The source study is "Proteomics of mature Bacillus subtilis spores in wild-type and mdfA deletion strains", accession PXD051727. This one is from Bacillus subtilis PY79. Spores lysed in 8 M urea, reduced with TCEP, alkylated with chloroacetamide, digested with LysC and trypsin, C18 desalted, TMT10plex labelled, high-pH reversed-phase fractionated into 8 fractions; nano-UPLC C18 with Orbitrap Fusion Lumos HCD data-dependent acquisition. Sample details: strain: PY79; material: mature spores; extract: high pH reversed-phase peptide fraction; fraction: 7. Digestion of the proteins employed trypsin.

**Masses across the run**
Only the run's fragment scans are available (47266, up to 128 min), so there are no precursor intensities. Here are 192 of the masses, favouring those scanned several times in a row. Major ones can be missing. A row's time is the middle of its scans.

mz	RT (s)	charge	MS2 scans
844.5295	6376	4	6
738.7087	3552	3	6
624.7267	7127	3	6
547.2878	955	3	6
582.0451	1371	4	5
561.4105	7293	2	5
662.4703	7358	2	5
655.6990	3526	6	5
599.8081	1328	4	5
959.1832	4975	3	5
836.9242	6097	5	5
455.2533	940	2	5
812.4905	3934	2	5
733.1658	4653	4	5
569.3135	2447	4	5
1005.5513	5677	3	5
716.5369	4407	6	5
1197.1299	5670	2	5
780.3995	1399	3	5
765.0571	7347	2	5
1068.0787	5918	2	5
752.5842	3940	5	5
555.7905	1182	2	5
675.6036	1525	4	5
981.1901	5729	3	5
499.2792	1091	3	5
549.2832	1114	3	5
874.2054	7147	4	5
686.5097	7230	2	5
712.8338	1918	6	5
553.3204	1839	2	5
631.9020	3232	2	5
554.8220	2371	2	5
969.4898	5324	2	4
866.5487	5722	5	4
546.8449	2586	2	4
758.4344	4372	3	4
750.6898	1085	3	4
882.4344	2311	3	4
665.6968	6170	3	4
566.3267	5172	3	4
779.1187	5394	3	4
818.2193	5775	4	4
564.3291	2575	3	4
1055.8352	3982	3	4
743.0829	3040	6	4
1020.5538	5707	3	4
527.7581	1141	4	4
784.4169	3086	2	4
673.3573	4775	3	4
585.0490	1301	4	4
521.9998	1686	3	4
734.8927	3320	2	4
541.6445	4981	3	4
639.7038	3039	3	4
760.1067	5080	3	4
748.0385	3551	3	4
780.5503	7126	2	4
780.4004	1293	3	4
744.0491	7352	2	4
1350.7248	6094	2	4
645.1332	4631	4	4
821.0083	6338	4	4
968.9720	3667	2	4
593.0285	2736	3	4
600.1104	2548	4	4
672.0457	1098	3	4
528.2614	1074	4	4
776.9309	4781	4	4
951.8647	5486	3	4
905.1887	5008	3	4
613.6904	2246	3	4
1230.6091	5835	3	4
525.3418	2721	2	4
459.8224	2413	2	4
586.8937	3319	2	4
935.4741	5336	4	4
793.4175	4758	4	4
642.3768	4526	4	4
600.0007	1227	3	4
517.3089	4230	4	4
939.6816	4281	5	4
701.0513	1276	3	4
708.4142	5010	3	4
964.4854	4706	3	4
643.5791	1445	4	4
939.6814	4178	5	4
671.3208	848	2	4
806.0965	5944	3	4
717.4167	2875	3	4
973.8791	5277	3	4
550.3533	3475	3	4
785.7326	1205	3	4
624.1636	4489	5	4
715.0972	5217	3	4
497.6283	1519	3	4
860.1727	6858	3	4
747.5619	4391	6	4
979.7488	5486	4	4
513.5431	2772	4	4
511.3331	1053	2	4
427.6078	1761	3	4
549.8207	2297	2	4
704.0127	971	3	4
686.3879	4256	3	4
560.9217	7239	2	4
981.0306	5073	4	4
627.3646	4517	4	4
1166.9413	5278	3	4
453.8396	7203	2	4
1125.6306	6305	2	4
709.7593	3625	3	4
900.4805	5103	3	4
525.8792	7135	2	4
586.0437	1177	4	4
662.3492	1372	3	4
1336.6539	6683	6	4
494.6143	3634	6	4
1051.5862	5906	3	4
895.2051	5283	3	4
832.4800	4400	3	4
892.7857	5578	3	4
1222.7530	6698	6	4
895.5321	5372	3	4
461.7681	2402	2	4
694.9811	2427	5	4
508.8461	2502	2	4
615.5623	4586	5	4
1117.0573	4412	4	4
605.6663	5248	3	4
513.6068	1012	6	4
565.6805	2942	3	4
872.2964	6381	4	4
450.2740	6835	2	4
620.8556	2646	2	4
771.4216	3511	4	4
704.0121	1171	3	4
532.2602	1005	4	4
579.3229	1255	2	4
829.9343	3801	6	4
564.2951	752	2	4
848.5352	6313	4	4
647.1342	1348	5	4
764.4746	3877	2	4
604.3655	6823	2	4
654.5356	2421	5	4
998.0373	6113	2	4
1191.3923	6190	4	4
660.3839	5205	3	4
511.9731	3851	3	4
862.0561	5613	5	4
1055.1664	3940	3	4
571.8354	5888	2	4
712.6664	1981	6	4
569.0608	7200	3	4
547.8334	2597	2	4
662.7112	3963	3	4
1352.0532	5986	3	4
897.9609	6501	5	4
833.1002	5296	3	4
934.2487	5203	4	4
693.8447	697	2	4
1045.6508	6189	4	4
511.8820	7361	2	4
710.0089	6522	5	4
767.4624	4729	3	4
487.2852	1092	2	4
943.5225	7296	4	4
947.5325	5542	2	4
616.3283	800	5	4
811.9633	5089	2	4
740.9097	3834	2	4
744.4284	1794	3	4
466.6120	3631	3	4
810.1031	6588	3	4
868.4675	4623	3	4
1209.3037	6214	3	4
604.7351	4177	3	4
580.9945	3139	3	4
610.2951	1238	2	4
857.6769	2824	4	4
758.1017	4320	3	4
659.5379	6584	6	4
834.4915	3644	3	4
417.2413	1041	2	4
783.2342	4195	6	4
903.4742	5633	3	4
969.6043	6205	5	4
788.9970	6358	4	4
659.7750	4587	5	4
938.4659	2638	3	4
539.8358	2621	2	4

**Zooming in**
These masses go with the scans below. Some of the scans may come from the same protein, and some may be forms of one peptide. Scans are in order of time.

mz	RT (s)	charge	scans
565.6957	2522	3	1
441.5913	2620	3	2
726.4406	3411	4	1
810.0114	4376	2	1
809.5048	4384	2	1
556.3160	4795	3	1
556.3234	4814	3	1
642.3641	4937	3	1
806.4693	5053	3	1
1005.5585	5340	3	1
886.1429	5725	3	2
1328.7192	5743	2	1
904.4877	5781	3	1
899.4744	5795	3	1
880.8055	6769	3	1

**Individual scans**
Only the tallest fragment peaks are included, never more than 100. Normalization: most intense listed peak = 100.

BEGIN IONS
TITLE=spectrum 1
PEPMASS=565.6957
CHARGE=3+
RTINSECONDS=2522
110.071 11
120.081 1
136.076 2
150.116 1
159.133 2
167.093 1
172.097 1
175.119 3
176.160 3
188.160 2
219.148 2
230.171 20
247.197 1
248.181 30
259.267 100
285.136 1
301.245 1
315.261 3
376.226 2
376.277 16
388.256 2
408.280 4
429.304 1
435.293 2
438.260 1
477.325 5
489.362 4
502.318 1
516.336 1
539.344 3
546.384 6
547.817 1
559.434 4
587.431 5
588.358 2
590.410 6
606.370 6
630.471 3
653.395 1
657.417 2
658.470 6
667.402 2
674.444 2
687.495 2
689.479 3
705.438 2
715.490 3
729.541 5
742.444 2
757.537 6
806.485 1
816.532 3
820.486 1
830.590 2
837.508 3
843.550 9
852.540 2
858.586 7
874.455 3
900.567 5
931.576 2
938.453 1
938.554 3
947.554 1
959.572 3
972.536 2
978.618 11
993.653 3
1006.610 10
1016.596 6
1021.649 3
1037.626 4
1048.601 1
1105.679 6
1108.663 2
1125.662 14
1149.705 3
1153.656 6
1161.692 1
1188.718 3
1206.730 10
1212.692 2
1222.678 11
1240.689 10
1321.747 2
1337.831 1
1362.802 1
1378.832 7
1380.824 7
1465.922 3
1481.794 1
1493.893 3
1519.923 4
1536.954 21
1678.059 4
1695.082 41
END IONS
Labelled peaks:
m/z 376.277: y_1+ +K(+229.16)
m/z 489.362: y_2+ +I
m/z 546.384: y_3+ +G
m/z 674.444: y_4+ +Q
m/z 837.508: y_5+ +Y
m/z 938.554: y_6+ +T
m/z 1037.626: y_7+ +V
m/z 1108.663: y_8+ +A
m/z 587.431: b_1+ +(+229.16)-K(+229.16)
m/z 658.470: b_2+ +A
m/z 757.537: b_3+ +V
m/z 858.586: b_4+ +T
m/z 1021.649: b_5+ +Y
m/z 1149.705: b_6+ +Q
m/z 1206.730: b_7+ +G
m/z 657.417: y_4-NH3+
m/z 820.486: y_5-NH3+
m/z 502.318: b_5-H2O++
m/z 1188.718: b_7-H2O+
m/z 559.434: a_1+
m/z 630.471: a_2+
m/z 729.541: a_3+
m/z 830.590: a_4+
m/z 993.653: a_5+
m/z 1695.082: precursor+
m/z 136.076: imm(Y)
m/z 230.171: intact tag
Candidate sequences: {"(+229.16)-K(+229.16)AVTYQGIK(+229.16)": 0.99}

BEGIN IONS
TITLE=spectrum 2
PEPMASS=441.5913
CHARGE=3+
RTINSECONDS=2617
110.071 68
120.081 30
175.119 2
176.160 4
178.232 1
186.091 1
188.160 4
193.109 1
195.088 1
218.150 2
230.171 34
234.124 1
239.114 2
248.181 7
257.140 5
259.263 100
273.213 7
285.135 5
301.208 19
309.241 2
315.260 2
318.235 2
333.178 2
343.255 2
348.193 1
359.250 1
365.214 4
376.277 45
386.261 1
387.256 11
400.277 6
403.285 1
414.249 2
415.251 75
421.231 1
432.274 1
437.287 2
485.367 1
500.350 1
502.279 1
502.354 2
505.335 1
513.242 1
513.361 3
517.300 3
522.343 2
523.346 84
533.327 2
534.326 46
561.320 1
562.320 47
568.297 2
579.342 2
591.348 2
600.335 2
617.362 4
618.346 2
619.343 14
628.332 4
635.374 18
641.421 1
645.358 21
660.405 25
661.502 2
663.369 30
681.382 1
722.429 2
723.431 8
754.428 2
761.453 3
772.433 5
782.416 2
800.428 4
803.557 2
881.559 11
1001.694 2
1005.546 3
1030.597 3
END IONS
Labelled peaks:
m/z 376.277: y_1+ +K(+229.16)
m/z 523.346: y_2+ +F
m/z 660.405: y_3+ +H
m/z 761.453: y_4+ +T
m/z 301.208: b_1+ +(+229.16)-A
m/z 415.251: b_2+ +N
m/z 562.320: b_3+ +F
m/z 663.369: b_4+ +T
m/z 800.428: b_5+ +H
m/z 359.250: y_1-NH3+
m/z 505.335: y_2-H2O+
m/z 1005.546: y_6-NH3+
m/z 645.358: b_4-H2O+
m/z 782.416: b_5-H2O+
m/z 273.213: a_1+
m/z 387.256: a_2+
m/z 534.326: a_3+
m/z 635.374: a_4+
m/z 772.433: a_5+
m/z 239.114: TH internal
m/z 257.140: HF-CO internal
m/z 285.135: HF internal
m/z 110.071: imm(H)
m/z 120.081: imm(F)
m/z 230.171: intact tag
Candidate sequences: {"(+229.16)-ANFTHFK(+229.16)": 0.99}

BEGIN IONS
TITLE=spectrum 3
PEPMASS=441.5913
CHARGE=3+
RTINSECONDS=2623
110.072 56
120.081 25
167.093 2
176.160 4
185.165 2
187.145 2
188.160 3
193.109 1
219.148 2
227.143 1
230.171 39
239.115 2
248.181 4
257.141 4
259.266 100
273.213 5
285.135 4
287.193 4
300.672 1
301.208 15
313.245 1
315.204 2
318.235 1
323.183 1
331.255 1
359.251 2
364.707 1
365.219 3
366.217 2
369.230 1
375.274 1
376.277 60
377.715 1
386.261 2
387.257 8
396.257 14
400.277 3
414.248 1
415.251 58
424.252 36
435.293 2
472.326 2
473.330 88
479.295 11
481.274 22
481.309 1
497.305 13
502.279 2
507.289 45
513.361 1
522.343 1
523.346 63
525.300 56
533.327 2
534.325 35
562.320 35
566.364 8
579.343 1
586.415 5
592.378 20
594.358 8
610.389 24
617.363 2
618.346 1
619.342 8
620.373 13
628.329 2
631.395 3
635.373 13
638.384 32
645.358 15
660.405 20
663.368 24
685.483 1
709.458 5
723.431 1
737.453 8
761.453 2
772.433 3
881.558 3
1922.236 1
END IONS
Same precursor as scan 2 and at about the same time. Recurring here: scan 2's b_1+, b_2+, b_3+, b_4+, y_1+, y_2+, y_3+ and y_4+.
Labelled peaks:
m/z 376.277: y_1+ +K(+229.16)
m/z 523.346: y_2+ +F
m/z 660.405: y_3+ +H
m/z 761.453: y_4+ +T
m/z 301.208: b_1+ +(+229.16)-A
m/z 415.251: b_2+ +N
m/z 562.320: b_3+ +F
m/z 663.368: b_4+ +T
m/z 359.251: y_1-NH3+
m/z 645.358: b_4-H2O+
m/z 273.213: a_1+
m/z 387.257: a_2+
m/z 534.325: a_3+
m/z 635.373: a_4+
m/z 110.072: imm(H)
m/z 120.081: imm(F)
m/z 230.171: intact tag
Candidate sequences: {"(+229.16)-ANFTHFK(+229.16)": 0.99}

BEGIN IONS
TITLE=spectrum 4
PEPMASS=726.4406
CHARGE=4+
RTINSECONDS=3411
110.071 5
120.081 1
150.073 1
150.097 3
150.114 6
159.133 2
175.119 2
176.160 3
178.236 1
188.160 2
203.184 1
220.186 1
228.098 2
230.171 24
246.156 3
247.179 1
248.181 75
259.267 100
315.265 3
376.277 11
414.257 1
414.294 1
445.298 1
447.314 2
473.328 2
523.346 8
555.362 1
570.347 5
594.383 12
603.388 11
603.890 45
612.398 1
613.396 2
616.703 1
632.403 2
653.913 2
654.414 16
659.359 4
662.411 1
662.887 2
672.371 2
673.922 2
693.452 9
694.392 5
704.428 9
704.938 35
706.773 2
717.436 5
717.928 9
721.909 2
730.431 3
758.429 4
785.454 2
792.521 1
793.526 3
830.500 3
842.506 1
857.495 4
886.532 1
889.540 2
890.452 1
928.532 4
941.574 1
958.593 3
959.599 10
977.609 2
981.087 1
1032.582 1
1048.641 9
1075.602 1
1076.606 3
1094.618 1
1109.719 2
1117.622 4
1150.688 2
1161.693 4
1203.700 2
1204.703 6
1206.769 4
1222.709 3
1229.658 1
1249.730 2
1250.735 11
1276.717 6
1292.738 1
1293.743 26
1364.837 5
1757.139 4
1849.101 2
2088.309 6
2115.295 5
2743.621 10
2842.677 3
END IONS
Labelled peaks: no ion series assigned
Candidate sequences: unidentified

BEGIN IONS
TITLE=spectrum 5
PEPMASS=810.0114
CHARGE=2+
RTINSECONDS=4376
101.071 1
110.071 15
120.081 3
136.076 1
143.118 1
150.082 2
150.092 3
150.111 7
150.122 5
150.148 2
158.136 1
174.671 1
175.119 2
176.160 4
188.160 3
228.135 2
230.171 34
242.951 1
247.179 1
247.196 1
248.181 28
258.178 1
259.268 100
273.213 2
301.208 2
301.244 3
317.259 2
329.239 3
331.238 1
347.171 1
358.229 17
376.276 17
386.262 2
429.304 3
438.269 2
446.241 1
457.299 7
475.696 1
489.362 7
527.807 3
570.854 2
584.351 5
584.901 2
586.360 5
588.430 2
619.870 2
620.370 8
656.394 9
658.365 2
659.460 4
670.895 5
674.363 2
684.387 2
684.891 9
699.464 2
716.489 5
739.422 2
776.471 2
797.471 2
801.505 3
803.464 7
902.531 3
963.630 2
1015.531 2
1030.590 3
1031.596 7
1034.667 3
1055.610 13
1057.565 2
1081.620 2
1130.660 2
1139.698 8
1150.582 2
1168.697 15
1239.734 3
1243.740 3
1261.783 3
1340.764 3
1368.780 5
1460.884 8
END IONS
Labelled peaks:
m/z 376.276: y_1+ +K(+229.16)
m/z 489.362: y_2+ +I
m/z 588.430: y_3+ +V
m/z 716.489: y_4+ +Q
m/z 358.229: b_1+ +(+229.16)-Q
m/z 457.299: b_2+ +V
m/z 656.394: b_4+ +QA
m/z 803.464: b_5+ +F
m/z 902.531: b_6+ +V
m/z 1030.590: b_7+ +Q
m/z 699.464: y_4-NH3+
m/z 429.304: a_2+
m/z 101.071: imm(Q)
m/z 120.081: imm(F)
m/z 230.171: intact tag
m/z 1031.596: b_7+ isotope
Candidate sequences: {"(+229.16)-QVQAFVQVIK(+229.16) at M+1": 0.99}

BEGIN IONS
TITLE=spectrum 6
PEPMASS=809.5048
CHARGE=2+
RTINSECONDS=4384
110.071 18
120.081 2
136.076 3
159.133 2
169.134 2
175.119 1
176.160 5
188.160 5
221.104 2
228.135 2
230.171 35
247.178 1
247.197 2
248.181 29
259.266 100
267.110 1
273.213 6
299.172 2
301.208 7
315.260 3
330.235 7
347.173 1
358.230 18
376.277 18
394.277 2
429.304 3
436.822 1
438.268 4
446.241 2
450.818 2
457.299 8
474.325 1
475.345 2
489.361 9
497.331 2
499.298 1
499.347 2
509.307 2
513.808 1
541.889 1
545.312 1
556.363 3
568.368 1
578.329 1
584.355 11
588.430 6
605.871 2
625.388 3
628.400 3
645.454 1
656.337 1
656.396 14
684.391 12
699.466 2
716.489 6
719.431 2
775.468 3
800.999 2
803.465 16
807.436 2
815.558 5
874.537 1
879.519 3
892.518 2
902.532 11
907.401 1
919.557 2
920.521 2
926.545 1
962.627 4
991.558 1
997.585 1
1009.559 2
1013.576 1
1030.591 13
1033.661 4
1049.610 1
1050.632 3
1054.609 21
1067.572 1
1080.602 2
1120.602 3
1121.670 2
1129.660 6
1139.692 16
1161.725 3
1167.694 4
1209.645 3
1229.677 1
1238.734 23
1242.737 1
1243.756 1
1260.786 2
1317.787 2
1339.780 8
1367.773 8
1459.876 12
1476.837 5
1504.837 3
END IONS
Labelled peaks:
m/z 376.277: y_1+ +K(+229.16)
m/z 489.361: y_2+ +I
m/z 588.430: y_3+ +V
m/z 716.489: y_4+ +Q
m/z 815.558: y_5+ +V
m/z 962.627: y_6+ +F
m/z 1033.661: y_7+ +A
m/z 1161.725: y_8+ +Q
m/z 1260.786: y_9+ +V
m/z 358.230: b_1+ +(+229.16)-Q
m/z 457.299: b_2+ +V
m/z 656.396: b_4+ +QA
m/z 803.465: b_5+ +F
m/z 902.532: b_6+ +V
m/z 1030.591: b_7+ +Q
m/z 1129.660: b_8+ +V
m/z 1242.737: b_9+ +I
m/z 699.466: y_4-NH3+
m/z 1243.756: y_9-NH3+
m/z 330.235: a_1+
m/z 429.304: a_2+
m/z 628.400: a_4+
m/z 775.468: a_5+
m/z 874.537: a_6+
m/z 800.999: precursor-NH3++
m/z 299.172: VQA internal
m/z 347.173: QAF internal
m/z 446.241: VQAF internal
m/z 120.081: imm(F)
m/z 230.171: intact tag
Candidate sequences: {"(+229.16)-QVQAFVQVIK(+229.16)": 0.99}

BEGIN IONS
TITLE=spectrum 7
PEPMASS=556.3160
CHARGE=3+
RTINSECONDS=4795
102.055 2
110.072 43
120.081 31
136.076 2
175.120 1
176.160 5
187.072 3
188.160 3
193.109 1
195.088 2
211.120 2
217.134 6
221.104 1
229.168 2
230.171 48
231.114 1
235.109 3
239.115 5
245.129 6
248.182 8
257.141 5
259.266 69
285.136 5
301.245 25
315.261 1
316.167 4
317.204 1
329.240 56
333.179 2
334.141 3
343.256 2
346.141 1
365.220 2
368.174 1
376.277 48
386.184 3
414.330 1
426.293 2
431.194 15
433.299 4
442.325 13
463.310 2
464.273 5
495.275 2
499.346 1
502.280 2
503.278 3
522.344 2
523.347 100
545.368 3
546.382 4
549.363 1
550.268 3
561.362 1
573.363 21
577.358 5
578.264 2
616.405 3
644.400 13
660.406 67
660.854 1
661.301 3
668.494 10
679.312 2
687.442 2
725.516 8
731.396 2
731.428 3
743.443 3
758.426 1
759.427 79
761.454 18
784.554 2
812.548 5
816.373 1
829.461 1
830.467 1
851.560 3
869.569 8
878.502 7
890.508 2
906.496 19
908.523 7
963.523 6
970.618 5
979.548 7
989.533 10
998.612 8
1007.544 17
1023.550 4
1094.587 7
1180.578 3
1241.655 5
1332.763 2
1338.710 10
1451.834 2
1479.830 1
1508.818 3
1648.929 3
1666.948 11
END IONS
Relative to scan 2, this peptide measures about 344.17 Da heavier. The peaks in common include scan 2's y_1+, y_2+, y_3+ and y_4+. Shifted by that mass: scan 2's b_2+ to 759.427 (b_5+ here), b_3+ to 906.496 (b_6+ here), b_4+ to 1007.544 (b_7+ here).
Labelled peaks:
m/z 376.277: y_1+ +K(+229.16)
m/z 523.347: y_2+ +F
m/z 660.406: y_3+ +H
m/z 761.454: y_4+ +T
m/z 908.523: y_5+ +F
m/z 1023.550: y_6+ +N(+0.98)
m/z 1094.587: y_7+ +A
m/z 1241.655: y_8+ +F
m/z 1338.710: y_9+ +P
m/z 329.240: b_1+ +(+229.16)-V
m/z 426.293: b_2+ +P
m/z 573.363: b_3+ +F
m/z 644.400: b_4+ +A
m/z 759.427: b_5+ +N(+0.98)
m/z 906.496: b_6+ +F
m/z 1007.544: b_7+ +T
m/z 743.443: y_4-H2O+
m/z 890.508: y_5-H2O+
m/z 503.278: y_6-H2O++
m/z 660.854: y_9-H2O++
m/z 989.533: b_7-H2O+
m/z 301.245: a_1+
m/z 545.368: a_3+
m/z 616.405: a_4+
m/z 731.428: a_5+
m/z 878.502: a_6+
m/z 979.548: a_7+
m/z 1666.948: precursor+
m/z 187.072: AN(+0.98) internal
m/z 211.120: TH-CO internal
m/z 217.134: PF-CO internal
m/z 221.104: TH-H2O internal
m/z 239.115: TH internal
m/z 245.129: PF internal
m/z 257.141: HF-CO internal
m/z 285.136: HF internal
m/z 316.167: PFA internal
m/z 334.141: FAN(+0.98) internal
m/z 368.174: FTH-H2O internal
m/z 386.184: FTH internal
m/z 431.194: PFAN(+0.98) internal
m/z 578.264: PFAN(+0.98)F internal
m/z 679.312: PFAN(+0.98)FT internal
m/z 110.072: imm(H)
m/z 120.081: imm(F)
m/z 230.171: intact tag
Candidate sequences: {"(+229.16)-VPFAN(+0.98)FTHFK(+229.16)": 0.99}

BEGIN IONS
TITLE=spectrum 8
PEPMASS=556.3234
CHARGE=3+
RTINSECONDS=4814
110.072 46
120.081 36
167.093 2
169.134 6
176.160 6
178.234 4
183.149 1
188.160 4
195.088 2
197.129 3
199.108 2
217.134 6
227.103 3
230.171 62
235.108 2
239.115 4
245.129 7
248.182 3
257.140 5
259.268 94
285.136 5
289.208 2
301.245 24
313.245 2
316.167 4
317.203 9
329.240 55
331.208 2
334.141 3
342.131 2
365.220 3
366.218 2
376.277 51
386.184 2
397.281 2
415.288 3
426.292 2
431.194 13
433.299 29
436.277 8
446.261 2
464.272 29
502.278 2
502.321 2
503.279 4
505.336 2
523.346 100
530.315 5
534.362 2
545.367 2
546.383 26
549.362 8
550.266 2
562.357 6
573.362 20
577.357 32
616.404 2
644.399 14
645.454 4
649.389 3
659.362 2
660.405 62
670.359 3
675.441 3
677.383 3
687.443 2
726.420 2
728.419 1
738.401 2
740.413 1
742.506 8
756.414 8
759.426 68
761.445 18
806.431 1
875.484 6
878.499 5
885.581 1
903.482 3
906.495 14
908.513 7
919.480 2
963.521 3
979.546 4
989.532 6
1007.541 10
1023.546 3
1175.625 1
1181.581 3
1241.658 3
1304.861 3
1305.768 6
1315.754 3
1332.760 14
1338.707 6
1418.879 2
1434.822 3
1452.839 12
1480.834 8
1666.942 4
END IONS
The same precursor as scan 7 and at about the same time. The peaks in common include scan 7's b_6+, b_7+, y_1+, y_2+, y_3+, y_6+, y_8+ and y_9+.
Labelled peaks:
m/z 376.277: y_1+ +K(+229.16)
m/z 523.346: y_2+ +F
m/z 660.405: y_3+ +H
m/z 1023.546: y_6+ +N(+0.98)FT
m/z 1241.658: y_8+ +FA
m/z 1338.707: y_9+ +P
m/z 329.240: b_1+ +(+229.16)-V
m/z 426.292: b_2+ +P
m/z 573.362: b_3+ +F
m/z 644.399: b_4+ +A
m/z 759.426: b_5+ +N(+0.98)
m/z 906.495: b_6+ +F
m/z 1007.541: b_7+ +T
m/z 505.336: y_2-H2O+
m/z 989.532: b_7-H2O+
m/z 301.245: a_1+
m/z 545.367: a_3+
m/z 616.404: a_4+
m/z 878.499: a_6+
m/z 979.546: a_7+
m/z 1666.942: precursor+
m/z 217.134: PF-CO internal
m/z 239.115: TH internal
m/z 245.129: PF internal
m/z 257.140: HF-CO internal
m/z 285.136: HF internal
m/z 316.167: PFA internal
m/z 334.141: FAN(+0.98) internal
m/z 386.184: FTH internal
m/z 431.194: PFAN(+0.98) internal
m/z 110.072: imm(H)
m/z 120.081: imm(F)
m/z 230.171: intact tag
Candidate sequences: {"(+229.16)-VPFAN(+0.98)FTHFK(+229.16)": 0.90}

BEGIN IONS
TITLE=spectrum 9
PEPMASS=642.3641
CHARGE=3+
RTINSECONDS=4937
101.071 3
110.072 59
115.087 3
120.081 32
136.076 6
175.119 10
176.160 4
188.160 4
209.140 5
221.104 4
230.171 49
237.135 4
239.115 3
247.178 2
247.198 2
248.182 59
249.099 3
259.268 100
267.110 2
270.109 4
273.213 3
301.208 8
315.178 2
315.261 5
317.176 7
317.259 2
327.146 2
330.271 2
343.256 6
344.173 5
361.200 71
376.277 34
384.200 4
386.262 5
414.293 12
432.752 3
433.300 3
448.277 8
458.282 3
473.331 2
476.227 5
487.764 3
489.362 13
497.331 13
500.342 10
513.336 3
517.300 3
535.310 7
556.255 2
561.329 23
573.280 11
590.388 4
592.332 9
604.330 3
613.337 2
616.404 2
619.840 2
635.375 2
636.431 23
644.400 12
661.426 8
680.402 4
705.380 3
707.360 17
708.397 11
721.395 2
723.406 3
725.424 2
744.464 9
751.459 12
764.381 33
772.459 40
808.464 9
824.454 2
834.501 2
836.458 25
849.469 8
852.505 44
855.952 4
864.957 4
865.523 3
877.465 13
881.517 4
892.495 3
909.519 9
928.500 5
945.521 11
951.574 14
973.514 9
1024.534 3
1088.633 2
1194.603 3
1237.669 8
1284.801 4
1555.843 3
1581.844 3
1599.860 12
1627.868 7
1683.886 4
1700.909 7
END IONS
Labelled peaks:
m/z 376.277: y_1+ +K(+229.16)
m/z 489.362: y_2+ +L
m/z 636.431: y_3+ +F
m/z 751.459: y_4+ +D
m/z 852.505: y_5+ +T
m/z 951.574: y_6+ +V
m/z 1088.633: y_7+ +H
m/z 1581.844: y_11+
m/z 343.256: b_1+ +(+229.16)-L
m/z 414.293: b_2+ +A
m/z 561.329: b_3+ +M(+15.99)
m/z 708.397: b_4+ +F
m/z 836.458: b_5+ +Q
m/z 973.514: b_6+ +H
m/z 834.501: y_5-H2O+
m/z 497.331: b_3-CH4SO+
m/z 644.400: b_4-CH4SO+
m/z 772.459: b_5-CH4SO+
m/z 909.519: b_6-CH4SO+
m/z 315.261: a_1+
m/z 680.402: a_4+
m/z 808.464: a_5+
m/z 945.521: a_6+
m/z 101.071: imm(Q)
m/z 110.072: imm(H)
m/z 120.081: imm(F)
m/z 230.171: intact tag
Candidate sequences: {"(+229.16)-LAM(+15.99)FQHVTDFLK(+229.16) at M+1": 0.99}

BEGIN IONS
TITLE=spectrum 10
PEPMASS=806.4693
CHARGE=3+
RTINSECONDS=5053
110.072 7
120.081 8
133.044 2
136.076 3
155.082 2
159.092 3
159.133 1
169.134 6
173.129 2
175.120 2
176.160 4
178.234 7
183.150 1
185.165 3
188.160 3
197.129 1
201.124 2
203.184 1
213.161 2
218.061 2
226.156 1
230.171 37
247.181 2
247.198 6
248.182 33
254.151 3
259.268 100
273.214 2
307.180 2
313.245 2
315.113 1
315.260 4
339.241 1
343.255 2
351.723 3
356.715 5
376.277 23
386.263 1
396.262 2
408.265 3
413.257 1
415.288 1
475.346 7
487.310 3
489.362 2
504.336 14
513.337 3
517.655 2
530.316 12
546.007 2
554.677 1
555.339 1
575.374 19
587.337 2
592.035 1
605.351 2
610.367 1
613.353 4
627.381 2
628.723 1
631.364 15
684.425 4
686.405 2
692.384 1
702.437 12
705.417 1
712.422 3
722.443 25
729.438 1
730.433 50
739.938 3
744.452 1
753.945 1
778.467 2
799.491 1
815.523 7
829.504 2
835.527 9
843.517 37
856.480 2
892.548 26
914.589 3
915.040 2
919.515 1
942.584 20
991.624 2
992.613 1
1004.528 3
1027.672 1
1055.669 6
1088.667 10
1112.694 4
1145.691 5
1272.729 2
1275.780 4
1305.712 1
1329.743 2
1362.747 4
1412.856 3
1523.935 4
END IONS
Labelled peaks:
m/z 376.277: y_1+ +K(+229.16)
m/z 504.336: y_2+ +Q
m/z 575.374: y_3+ +A
m/z 722.443: y_4+ +F
m/z 835.527: y_5+ +L
m/z 892.548: y_6+ +G
m/z 991.624: y_7+ +V
m/z 1088.667: y_8+ +P
m/z 1145.691: y_9+ +G
m/z 1362.747: y_11+ +GC(+57.02)
m/z 415.288: b_2+ +K(+229.16)G
m/z 530.316: b_3+ +D
m/z 631.364: b_4+ +T
m/z 730.433: b_5+ +V
m/z 843.517: b_6+ +I
m/z 942.584: b_7+ +V
m/z 1055.669: b_8+ +L
m/z 1112.694: b_9+ +G
m/z 1272.729: b_10+ +C(+57.02)
m/z 1329.743: b_11+ +G
m/z 487.310: y_2-NH3+
m/z 705.417: y_4-NH3+
m/z 613.353: b_4-H2O+
m/z 307.180: b_4-H2O++
m/z 712.422: b_5-H2O+
m/z 356.715: b_5-H2O++
m/z 413.257: b_6-H2O++
m/z 702.437: a_5+
m/z 815.523: a_6+
m/z 914.589: a_7+
m/z 1027.672: a_8+
m/z 155.082: GP internal
m/z 169.134: PV-CO internal
m/z 173.129: TV-CO internal
m/z 185.165: VI-CO internal
m/z 197.129: PV internal
m/z 201.124: TV internal
m/z 213.161: VI internal
m/z 218.061: GC(+57.02) internal
m/z 254.151: GPV internal
m/z 315.113: C(+57.02)GP internal
m/z 120.081: imm(F)
m/z 133.044: imm(C(cam))
m/z 230.171: intact tag
Candidate sequences: {"K(+229.16)GDTVIVLGC(+57.02)GPVGLFAQK(+229.16)": 0.99}

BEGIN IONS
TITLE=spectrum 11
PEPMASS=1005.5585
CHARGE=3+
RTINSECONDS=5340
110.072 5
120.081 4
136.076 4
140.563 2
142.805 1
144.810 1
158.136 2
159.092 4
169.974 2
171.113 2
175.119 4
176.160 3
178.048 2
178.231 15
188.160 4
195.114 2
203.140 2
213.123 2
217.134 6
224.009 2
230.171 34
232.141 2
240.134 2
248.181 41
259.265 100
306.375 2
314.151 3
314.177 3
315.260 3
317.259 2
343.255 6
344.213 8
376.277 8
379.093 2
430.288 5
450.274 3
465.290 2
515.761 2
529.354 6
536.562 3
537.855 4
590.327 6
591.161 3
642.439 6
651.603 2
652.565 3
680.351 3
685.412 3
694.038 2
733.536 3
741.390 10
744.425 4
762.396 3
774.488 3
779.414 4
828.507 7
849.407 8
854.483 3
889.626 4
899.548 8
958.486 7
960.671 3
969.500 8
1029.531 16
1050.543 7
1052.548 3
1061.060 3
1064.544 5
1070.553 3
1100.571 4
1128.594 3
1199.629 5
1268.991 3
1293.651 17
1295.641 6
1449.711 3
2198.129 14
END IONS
Labelled peaks:
m/z 376.277: y_1+ +K(+229.16)
m/z 733.536: y_2+ +K(+229.16)
m/z 889.626: y_4+ +GV
m/z 960.671: y_5+ +A
m/z 537.855: y_6++ +N
m/z 343.255: b_1+ +(+229.16)-L
m/z 430.288: b_2+ +S
m/z 529.354: b_3+ +V
m/z 642.439: b_4+ +I
m/z 828.507: b_6+ +AD
m/z 899.548: b_7+ +A
m/z 315.260: a_1+
m/z 120.081: imm(F)
m/z 159.092: imm(W)
m/z 230.171: intact tag
Candidate sequences: {"(+229.16)-LSVIADAM(+15.99)TTGFWSVDNAGVK(+229.16)K(+229.16) at M+1": 0.75, "(+229.16)-LSVIADAMTTGFW(+15.99)SVDNAGVK(+229.16)K(+229.16) at M+1": 0.15}
The peaks do not settle the modification site.

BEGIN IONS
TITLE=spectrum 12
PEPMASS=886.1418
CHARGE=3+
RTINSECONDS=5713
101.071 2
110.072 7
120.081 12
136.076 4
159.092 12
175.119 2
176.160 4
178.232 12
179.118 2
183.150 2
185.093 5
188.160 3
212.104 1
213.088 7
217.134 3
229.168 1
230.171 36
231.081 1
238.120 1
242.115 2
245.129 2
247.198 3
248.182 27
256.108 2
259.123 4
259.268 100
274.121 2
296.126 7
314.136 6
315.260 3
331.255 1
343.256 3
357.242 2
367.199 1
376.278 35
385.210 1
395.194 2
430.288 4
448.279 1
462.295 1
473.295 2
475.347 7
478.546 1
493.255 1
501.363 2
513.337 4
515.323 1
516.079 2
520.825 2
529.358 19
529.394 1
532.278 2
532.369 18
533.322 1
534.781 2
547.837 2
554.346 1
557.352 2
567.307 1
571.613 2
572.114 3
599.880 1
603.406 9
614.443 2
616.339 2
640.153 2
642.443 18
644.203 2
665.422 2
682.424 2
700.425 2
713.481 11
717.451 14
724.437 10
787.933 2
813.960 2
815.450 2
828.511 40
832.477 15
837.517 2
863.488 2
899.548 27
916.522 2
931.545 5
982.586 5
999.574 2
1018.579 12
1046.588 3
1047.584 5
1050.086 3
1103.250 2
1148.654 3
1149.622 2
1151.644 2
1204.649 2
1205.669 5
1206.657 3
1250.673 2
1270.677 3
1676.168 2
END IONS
Labelled peaks:
m/z 376.278: y_1+ +K(+229.16)
m/z 475.347: y_2+ +V
m/z 532.369: y_3+ +G
m/z 603.406: y_4+ +A
m/z 717.451: y_5+ +N
m/z 832.477: y_6+ +D
m/z 931.545: y_7+ +V
m/z 1018.579: y_8+ +S
m/z 1204.649: y_9+ +W
m/z 343.256: b_1+ +(+229.16)-L
m/z 430.288: b_2+ +S
m/z 529.358: b_3+ +V
m/z 642.443: b_4+ +I
m/z 713.481: b_5+ +A
m/z 828.511: b_6+ +D
m/z 899.548: b_7+ +A
m/z 1046.588: b_8+ +M(+15.99)
m/z 700.425: y_5-NH3+
m/z 815.450: y_6-NH3+
m/z 982.586: b_8-CH4SO+
m/z 315.260: a_1+
m/z 501.363: a_3+
m/z 614.443: a_4+
m/z 256.108: WS-H2O internal
m/z 274.121: WS internal
m/z 120.081: imm(F)
m/z 159.092: imm(W)
m/z 230.171: intact tag
Candidate sequences: {"(+229.16)-LSVIADAM(+15.99)TTGFWSVDNAGVK(+229.16)": 0.99}

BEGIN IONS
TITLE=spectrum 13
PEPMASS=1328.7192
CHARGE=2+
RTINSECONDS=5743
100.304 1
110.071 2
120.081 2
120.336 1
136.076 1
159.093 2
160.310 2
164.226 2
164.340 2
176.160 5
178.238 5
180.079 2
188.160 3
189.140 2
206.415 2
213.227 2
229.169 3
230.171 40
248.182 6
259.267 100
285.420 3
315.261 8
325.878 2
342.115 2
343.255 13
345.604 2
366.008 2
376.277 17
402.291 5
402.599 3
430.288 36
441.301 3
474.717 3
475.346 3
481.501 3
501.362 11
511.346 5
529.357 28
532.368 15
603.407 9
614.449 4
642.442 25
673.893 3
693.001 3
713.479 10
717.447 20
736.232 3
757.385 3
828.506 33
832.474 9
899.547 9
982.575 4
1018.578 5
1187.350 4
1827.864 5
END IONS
The same neutral mass as scan 12, at another charge and at about the same time. Shared peaks include scan 12's b_7+, y_1+, y_2+, y_3+, y_4+, y_5+, y_6+ and y_8+.
Labelled peaks:
m/z 376.277: y_1+ +K(+229.16)
m/z 475.346: y_2+ +V
m/z 532.368: y_3+ +G
m/z 603.407: y_4+ +A
m/z 717.447: y_5+ +N
m/z 832.474: y_6+ +D
m/z 1018.578: y_8+ +SV
m/z 343.255: b_1+ +(+229.16)-L
m/z 430.288: b_2+ +S
m/z 529.357: b_3+ +V
m/z 642.442: b_4+ +I
m/z 713.479: b_5+ +A
m/z 828.506: b_6+ +D
m/z 899.547: b_7+ +A
m/z 511.346: b_3-H2O+
m/z 982.575: b_8-CH4SO+
m/z 315.261: a_1+
m/z 402.291: a_2+
m/z 501.362: a_3+
m/z 614.449: a_4+
m/z 120.081: imm(F)
m/z 159.093: imm(W)
m/z 230.171: intact tag
Candidate sequences: {"(+229.16)-LSVIADAM(+15.99)TTGFWSVDNAGVK(+229.16)": 0.90}

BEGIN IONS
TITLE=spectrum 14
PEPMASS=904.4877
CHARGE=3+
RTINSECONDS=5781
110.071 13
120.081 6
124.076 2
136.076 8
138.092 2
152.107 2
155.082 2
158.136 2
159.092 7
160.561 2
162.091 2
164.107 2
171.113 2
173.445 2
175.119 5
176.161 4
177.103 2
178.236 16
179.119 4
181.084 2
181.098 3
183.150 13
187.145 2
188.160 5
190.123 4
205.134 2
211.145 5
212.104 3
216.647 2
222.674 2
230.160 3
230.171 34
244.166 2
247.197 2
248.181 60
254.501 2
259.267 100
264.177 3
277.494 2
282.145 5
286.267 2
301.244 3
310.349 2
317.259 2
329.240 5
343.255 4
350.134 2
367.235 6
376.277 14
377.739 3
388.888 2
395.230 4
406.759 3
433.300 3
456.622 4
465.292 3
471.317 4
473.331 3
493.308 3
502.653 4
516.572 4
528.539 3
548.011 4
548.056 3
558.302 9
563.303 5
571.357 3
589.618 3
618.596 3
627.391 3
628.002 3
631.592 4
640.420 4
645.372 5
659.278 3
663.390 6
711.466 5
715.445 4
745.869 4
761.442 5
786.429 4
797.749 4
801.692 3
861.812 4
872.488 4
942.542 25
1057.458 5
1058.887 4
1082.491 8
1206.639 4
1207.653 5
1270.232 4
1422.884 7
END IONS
Labelled peaks: no ion series assigned
Candidate sequences: unassigned

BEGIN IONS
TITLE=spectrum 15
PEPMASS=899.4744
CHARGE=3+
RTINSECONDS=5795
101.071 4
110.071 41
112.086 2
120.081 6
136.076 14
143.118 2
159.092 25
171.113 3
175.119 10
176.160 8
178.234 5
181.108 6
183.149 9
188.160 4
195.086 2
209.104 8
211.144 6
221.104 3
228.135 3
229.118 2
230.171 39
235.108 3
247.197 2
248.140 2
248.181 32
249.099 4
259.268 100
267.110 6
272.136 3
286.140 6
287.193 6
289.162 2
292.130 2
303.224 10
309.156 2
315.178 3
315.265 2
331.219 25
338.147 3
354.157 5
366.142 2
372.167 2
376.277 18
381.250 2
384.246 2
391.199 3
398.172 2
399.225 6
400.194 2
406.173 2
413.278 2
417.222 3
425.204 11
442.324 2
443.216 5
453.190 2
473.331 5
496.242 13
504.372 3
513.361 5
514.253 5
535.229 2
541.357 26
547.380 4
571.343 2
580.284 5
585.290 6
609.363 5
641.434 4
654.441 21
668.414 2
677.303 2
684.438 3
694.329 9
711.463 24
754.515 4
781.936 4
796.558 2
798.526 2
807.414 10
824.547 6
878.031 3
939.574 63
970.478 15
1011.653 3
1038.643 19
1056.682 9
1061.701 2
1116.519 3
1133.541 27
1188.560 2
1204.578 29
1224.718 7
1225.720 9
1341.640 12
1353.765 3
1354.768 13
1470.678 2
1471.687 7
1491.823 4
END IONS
Labelled peaks: no ion series assigned
Candidate sequences: not identified
Part of the spectrum fits: (+229.16)-TPILGLDVWEHAYYLNYQNR, charge 3, m/z 898.80; its peaks: y_1+ 175.119, y_2+ 289.162, y_3+ 417.222, b_3+ 541.357, y_4+ 580.284, b_4+ 654.441, y_5+ 694.329, b_5+ 711.463, y_6+ 807.414, b_6+ 824.547, b_7+ 939.574, y_7+ 970.478, b_8+ 1038.643, y_8+ 1133.541, y_9+ 1204.578, b_9+ 1224.718, y_10+ 1341.640, b_10+ 1353.765, y_11+ 1470.678

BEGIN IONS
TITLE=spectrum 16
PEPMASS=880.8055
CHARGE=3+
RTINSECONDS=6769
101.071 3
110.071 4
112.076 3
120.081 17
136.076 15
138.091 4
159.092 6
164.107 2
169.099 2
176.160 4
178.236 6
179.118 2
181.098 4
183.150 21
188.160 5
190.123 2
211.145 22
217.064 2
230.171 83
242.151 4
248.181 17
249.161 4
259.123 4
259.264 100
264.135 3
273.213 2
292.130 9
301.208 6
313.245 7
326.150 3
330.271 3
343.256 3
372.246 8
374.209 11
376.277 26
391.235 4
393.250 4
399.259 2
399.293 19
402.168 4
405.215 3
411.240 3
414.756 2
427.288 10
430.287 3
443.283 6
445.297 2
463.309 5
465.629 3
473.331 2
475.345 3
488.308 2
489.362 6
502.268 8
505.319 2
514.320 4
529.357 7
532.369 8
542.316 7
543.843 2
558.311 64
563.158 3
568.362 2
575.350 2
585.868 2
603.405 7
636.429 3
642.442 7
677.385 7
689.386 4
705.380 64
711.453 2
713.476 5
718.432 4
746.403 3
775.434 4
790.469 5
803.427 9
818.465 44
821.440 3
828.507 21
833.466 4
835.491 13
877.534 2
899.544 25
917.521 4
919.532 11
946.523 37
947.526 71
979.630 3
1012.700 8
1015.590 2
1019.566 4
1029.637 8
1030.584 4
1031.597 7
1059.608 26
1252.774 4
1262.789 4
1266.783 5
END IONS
Against scan 12, the neutral mass is about 16.01 Da lighter. Recurring here: that scan's b_4+, b_5+, b_6+, b_7+, y_1+, y_2+, y_3+ and y_4+. Shifted by that mass: that scan's b_8+ to 1030.584.
Labelled peaks:
m/z 376.277: y_1+ +K(+229.16)
m/z 475.345: y_2+ +V
m/z 532.369: y_3+ +G
m/z 603.405: y_4+ +A
m/z 343.256: b_1+ +(+229.16)-L
m/z 430.287: b_2+ +S
m/z 529.357: b_3+ +V
m/z 642.442: b_4+ +I
m/z 713.476: b_5+ +A
m/z 828.507: b_6+ +D
m/z 899.544: b_7+ +A
m/z 1030.584: b_8+ +M
m/z 746.403: y_12-H2O++
m/z 120.081: imm(F)
m/z 159.092: imm(W)
m/z 230.171: intact tag
Candidate sequences: {"(+229.16)-LSVIADAMTTGFWSVDNAGVK(+229.16)": 0.90}

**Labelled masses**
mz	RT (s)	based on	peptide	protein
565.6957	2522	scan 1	(+229.16)-K(+229.16)AVTYQGIK(+229.16)	adhB
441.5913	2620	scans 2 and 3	(+229.16)-ANFTHFK(+229.16)	adhB
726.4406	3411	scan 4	unknown	-
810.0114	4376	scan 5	(+229.16)-QVQAFVQVIK(+229.16) at M+1	ykuM
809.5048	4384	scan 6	(+229.16)-QVQAFVQVIK(+229.16)	ykuM
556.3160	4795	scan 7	(+229.16)-VPFAN(+0.98)FTHFK(+229.16)	adhB
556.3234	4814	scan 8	(+229.16)-VPFAN(+0.98)FTHFK(+229.16)	adhB
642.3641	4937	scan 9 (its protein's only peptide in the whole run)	(+229.16)-LAM(+15.99)FQHVTDFLK(+229.16) at M+1	dnaI (rests on one peptide)
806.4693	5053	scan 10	K(+229.16)GDTVIVLGC(+57.02)GPVGLFAQK(+229.16)	adhB
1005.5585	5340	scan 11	(+229.16)-LSVIADAM(+15.99)TTGFWSVDNAGVK(+229.16)K(+229.16) at M+1 (site uncertain)	adhB
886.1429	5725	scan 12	(+229.16)-LSVIADAM(+15.99)TTGFWSVDNAGVK(+229.16)	adhB
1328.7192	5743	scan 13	(+229.16)-LSVIADAM(+15.99)TTGFWSVDNAGVK(+229.16)	adhB
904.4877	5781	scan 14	unknown	-
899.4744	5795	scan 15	unknown	-
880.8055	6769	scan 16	(+229.16)-LSVIADAMTTGFWSVDNAGVK(+229.16)	adhB

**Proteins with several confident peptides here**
- Scans 1, 2, 3, 7, 8, 10, 11, 12, 13 and 16: 6 peptides of Uncharacterized zinc-type alcohol dehydrogenase-like protein AdhB (adhB, O06012). These scans cover residues 2-10, 136-145 and 157-196 of its 378 residues.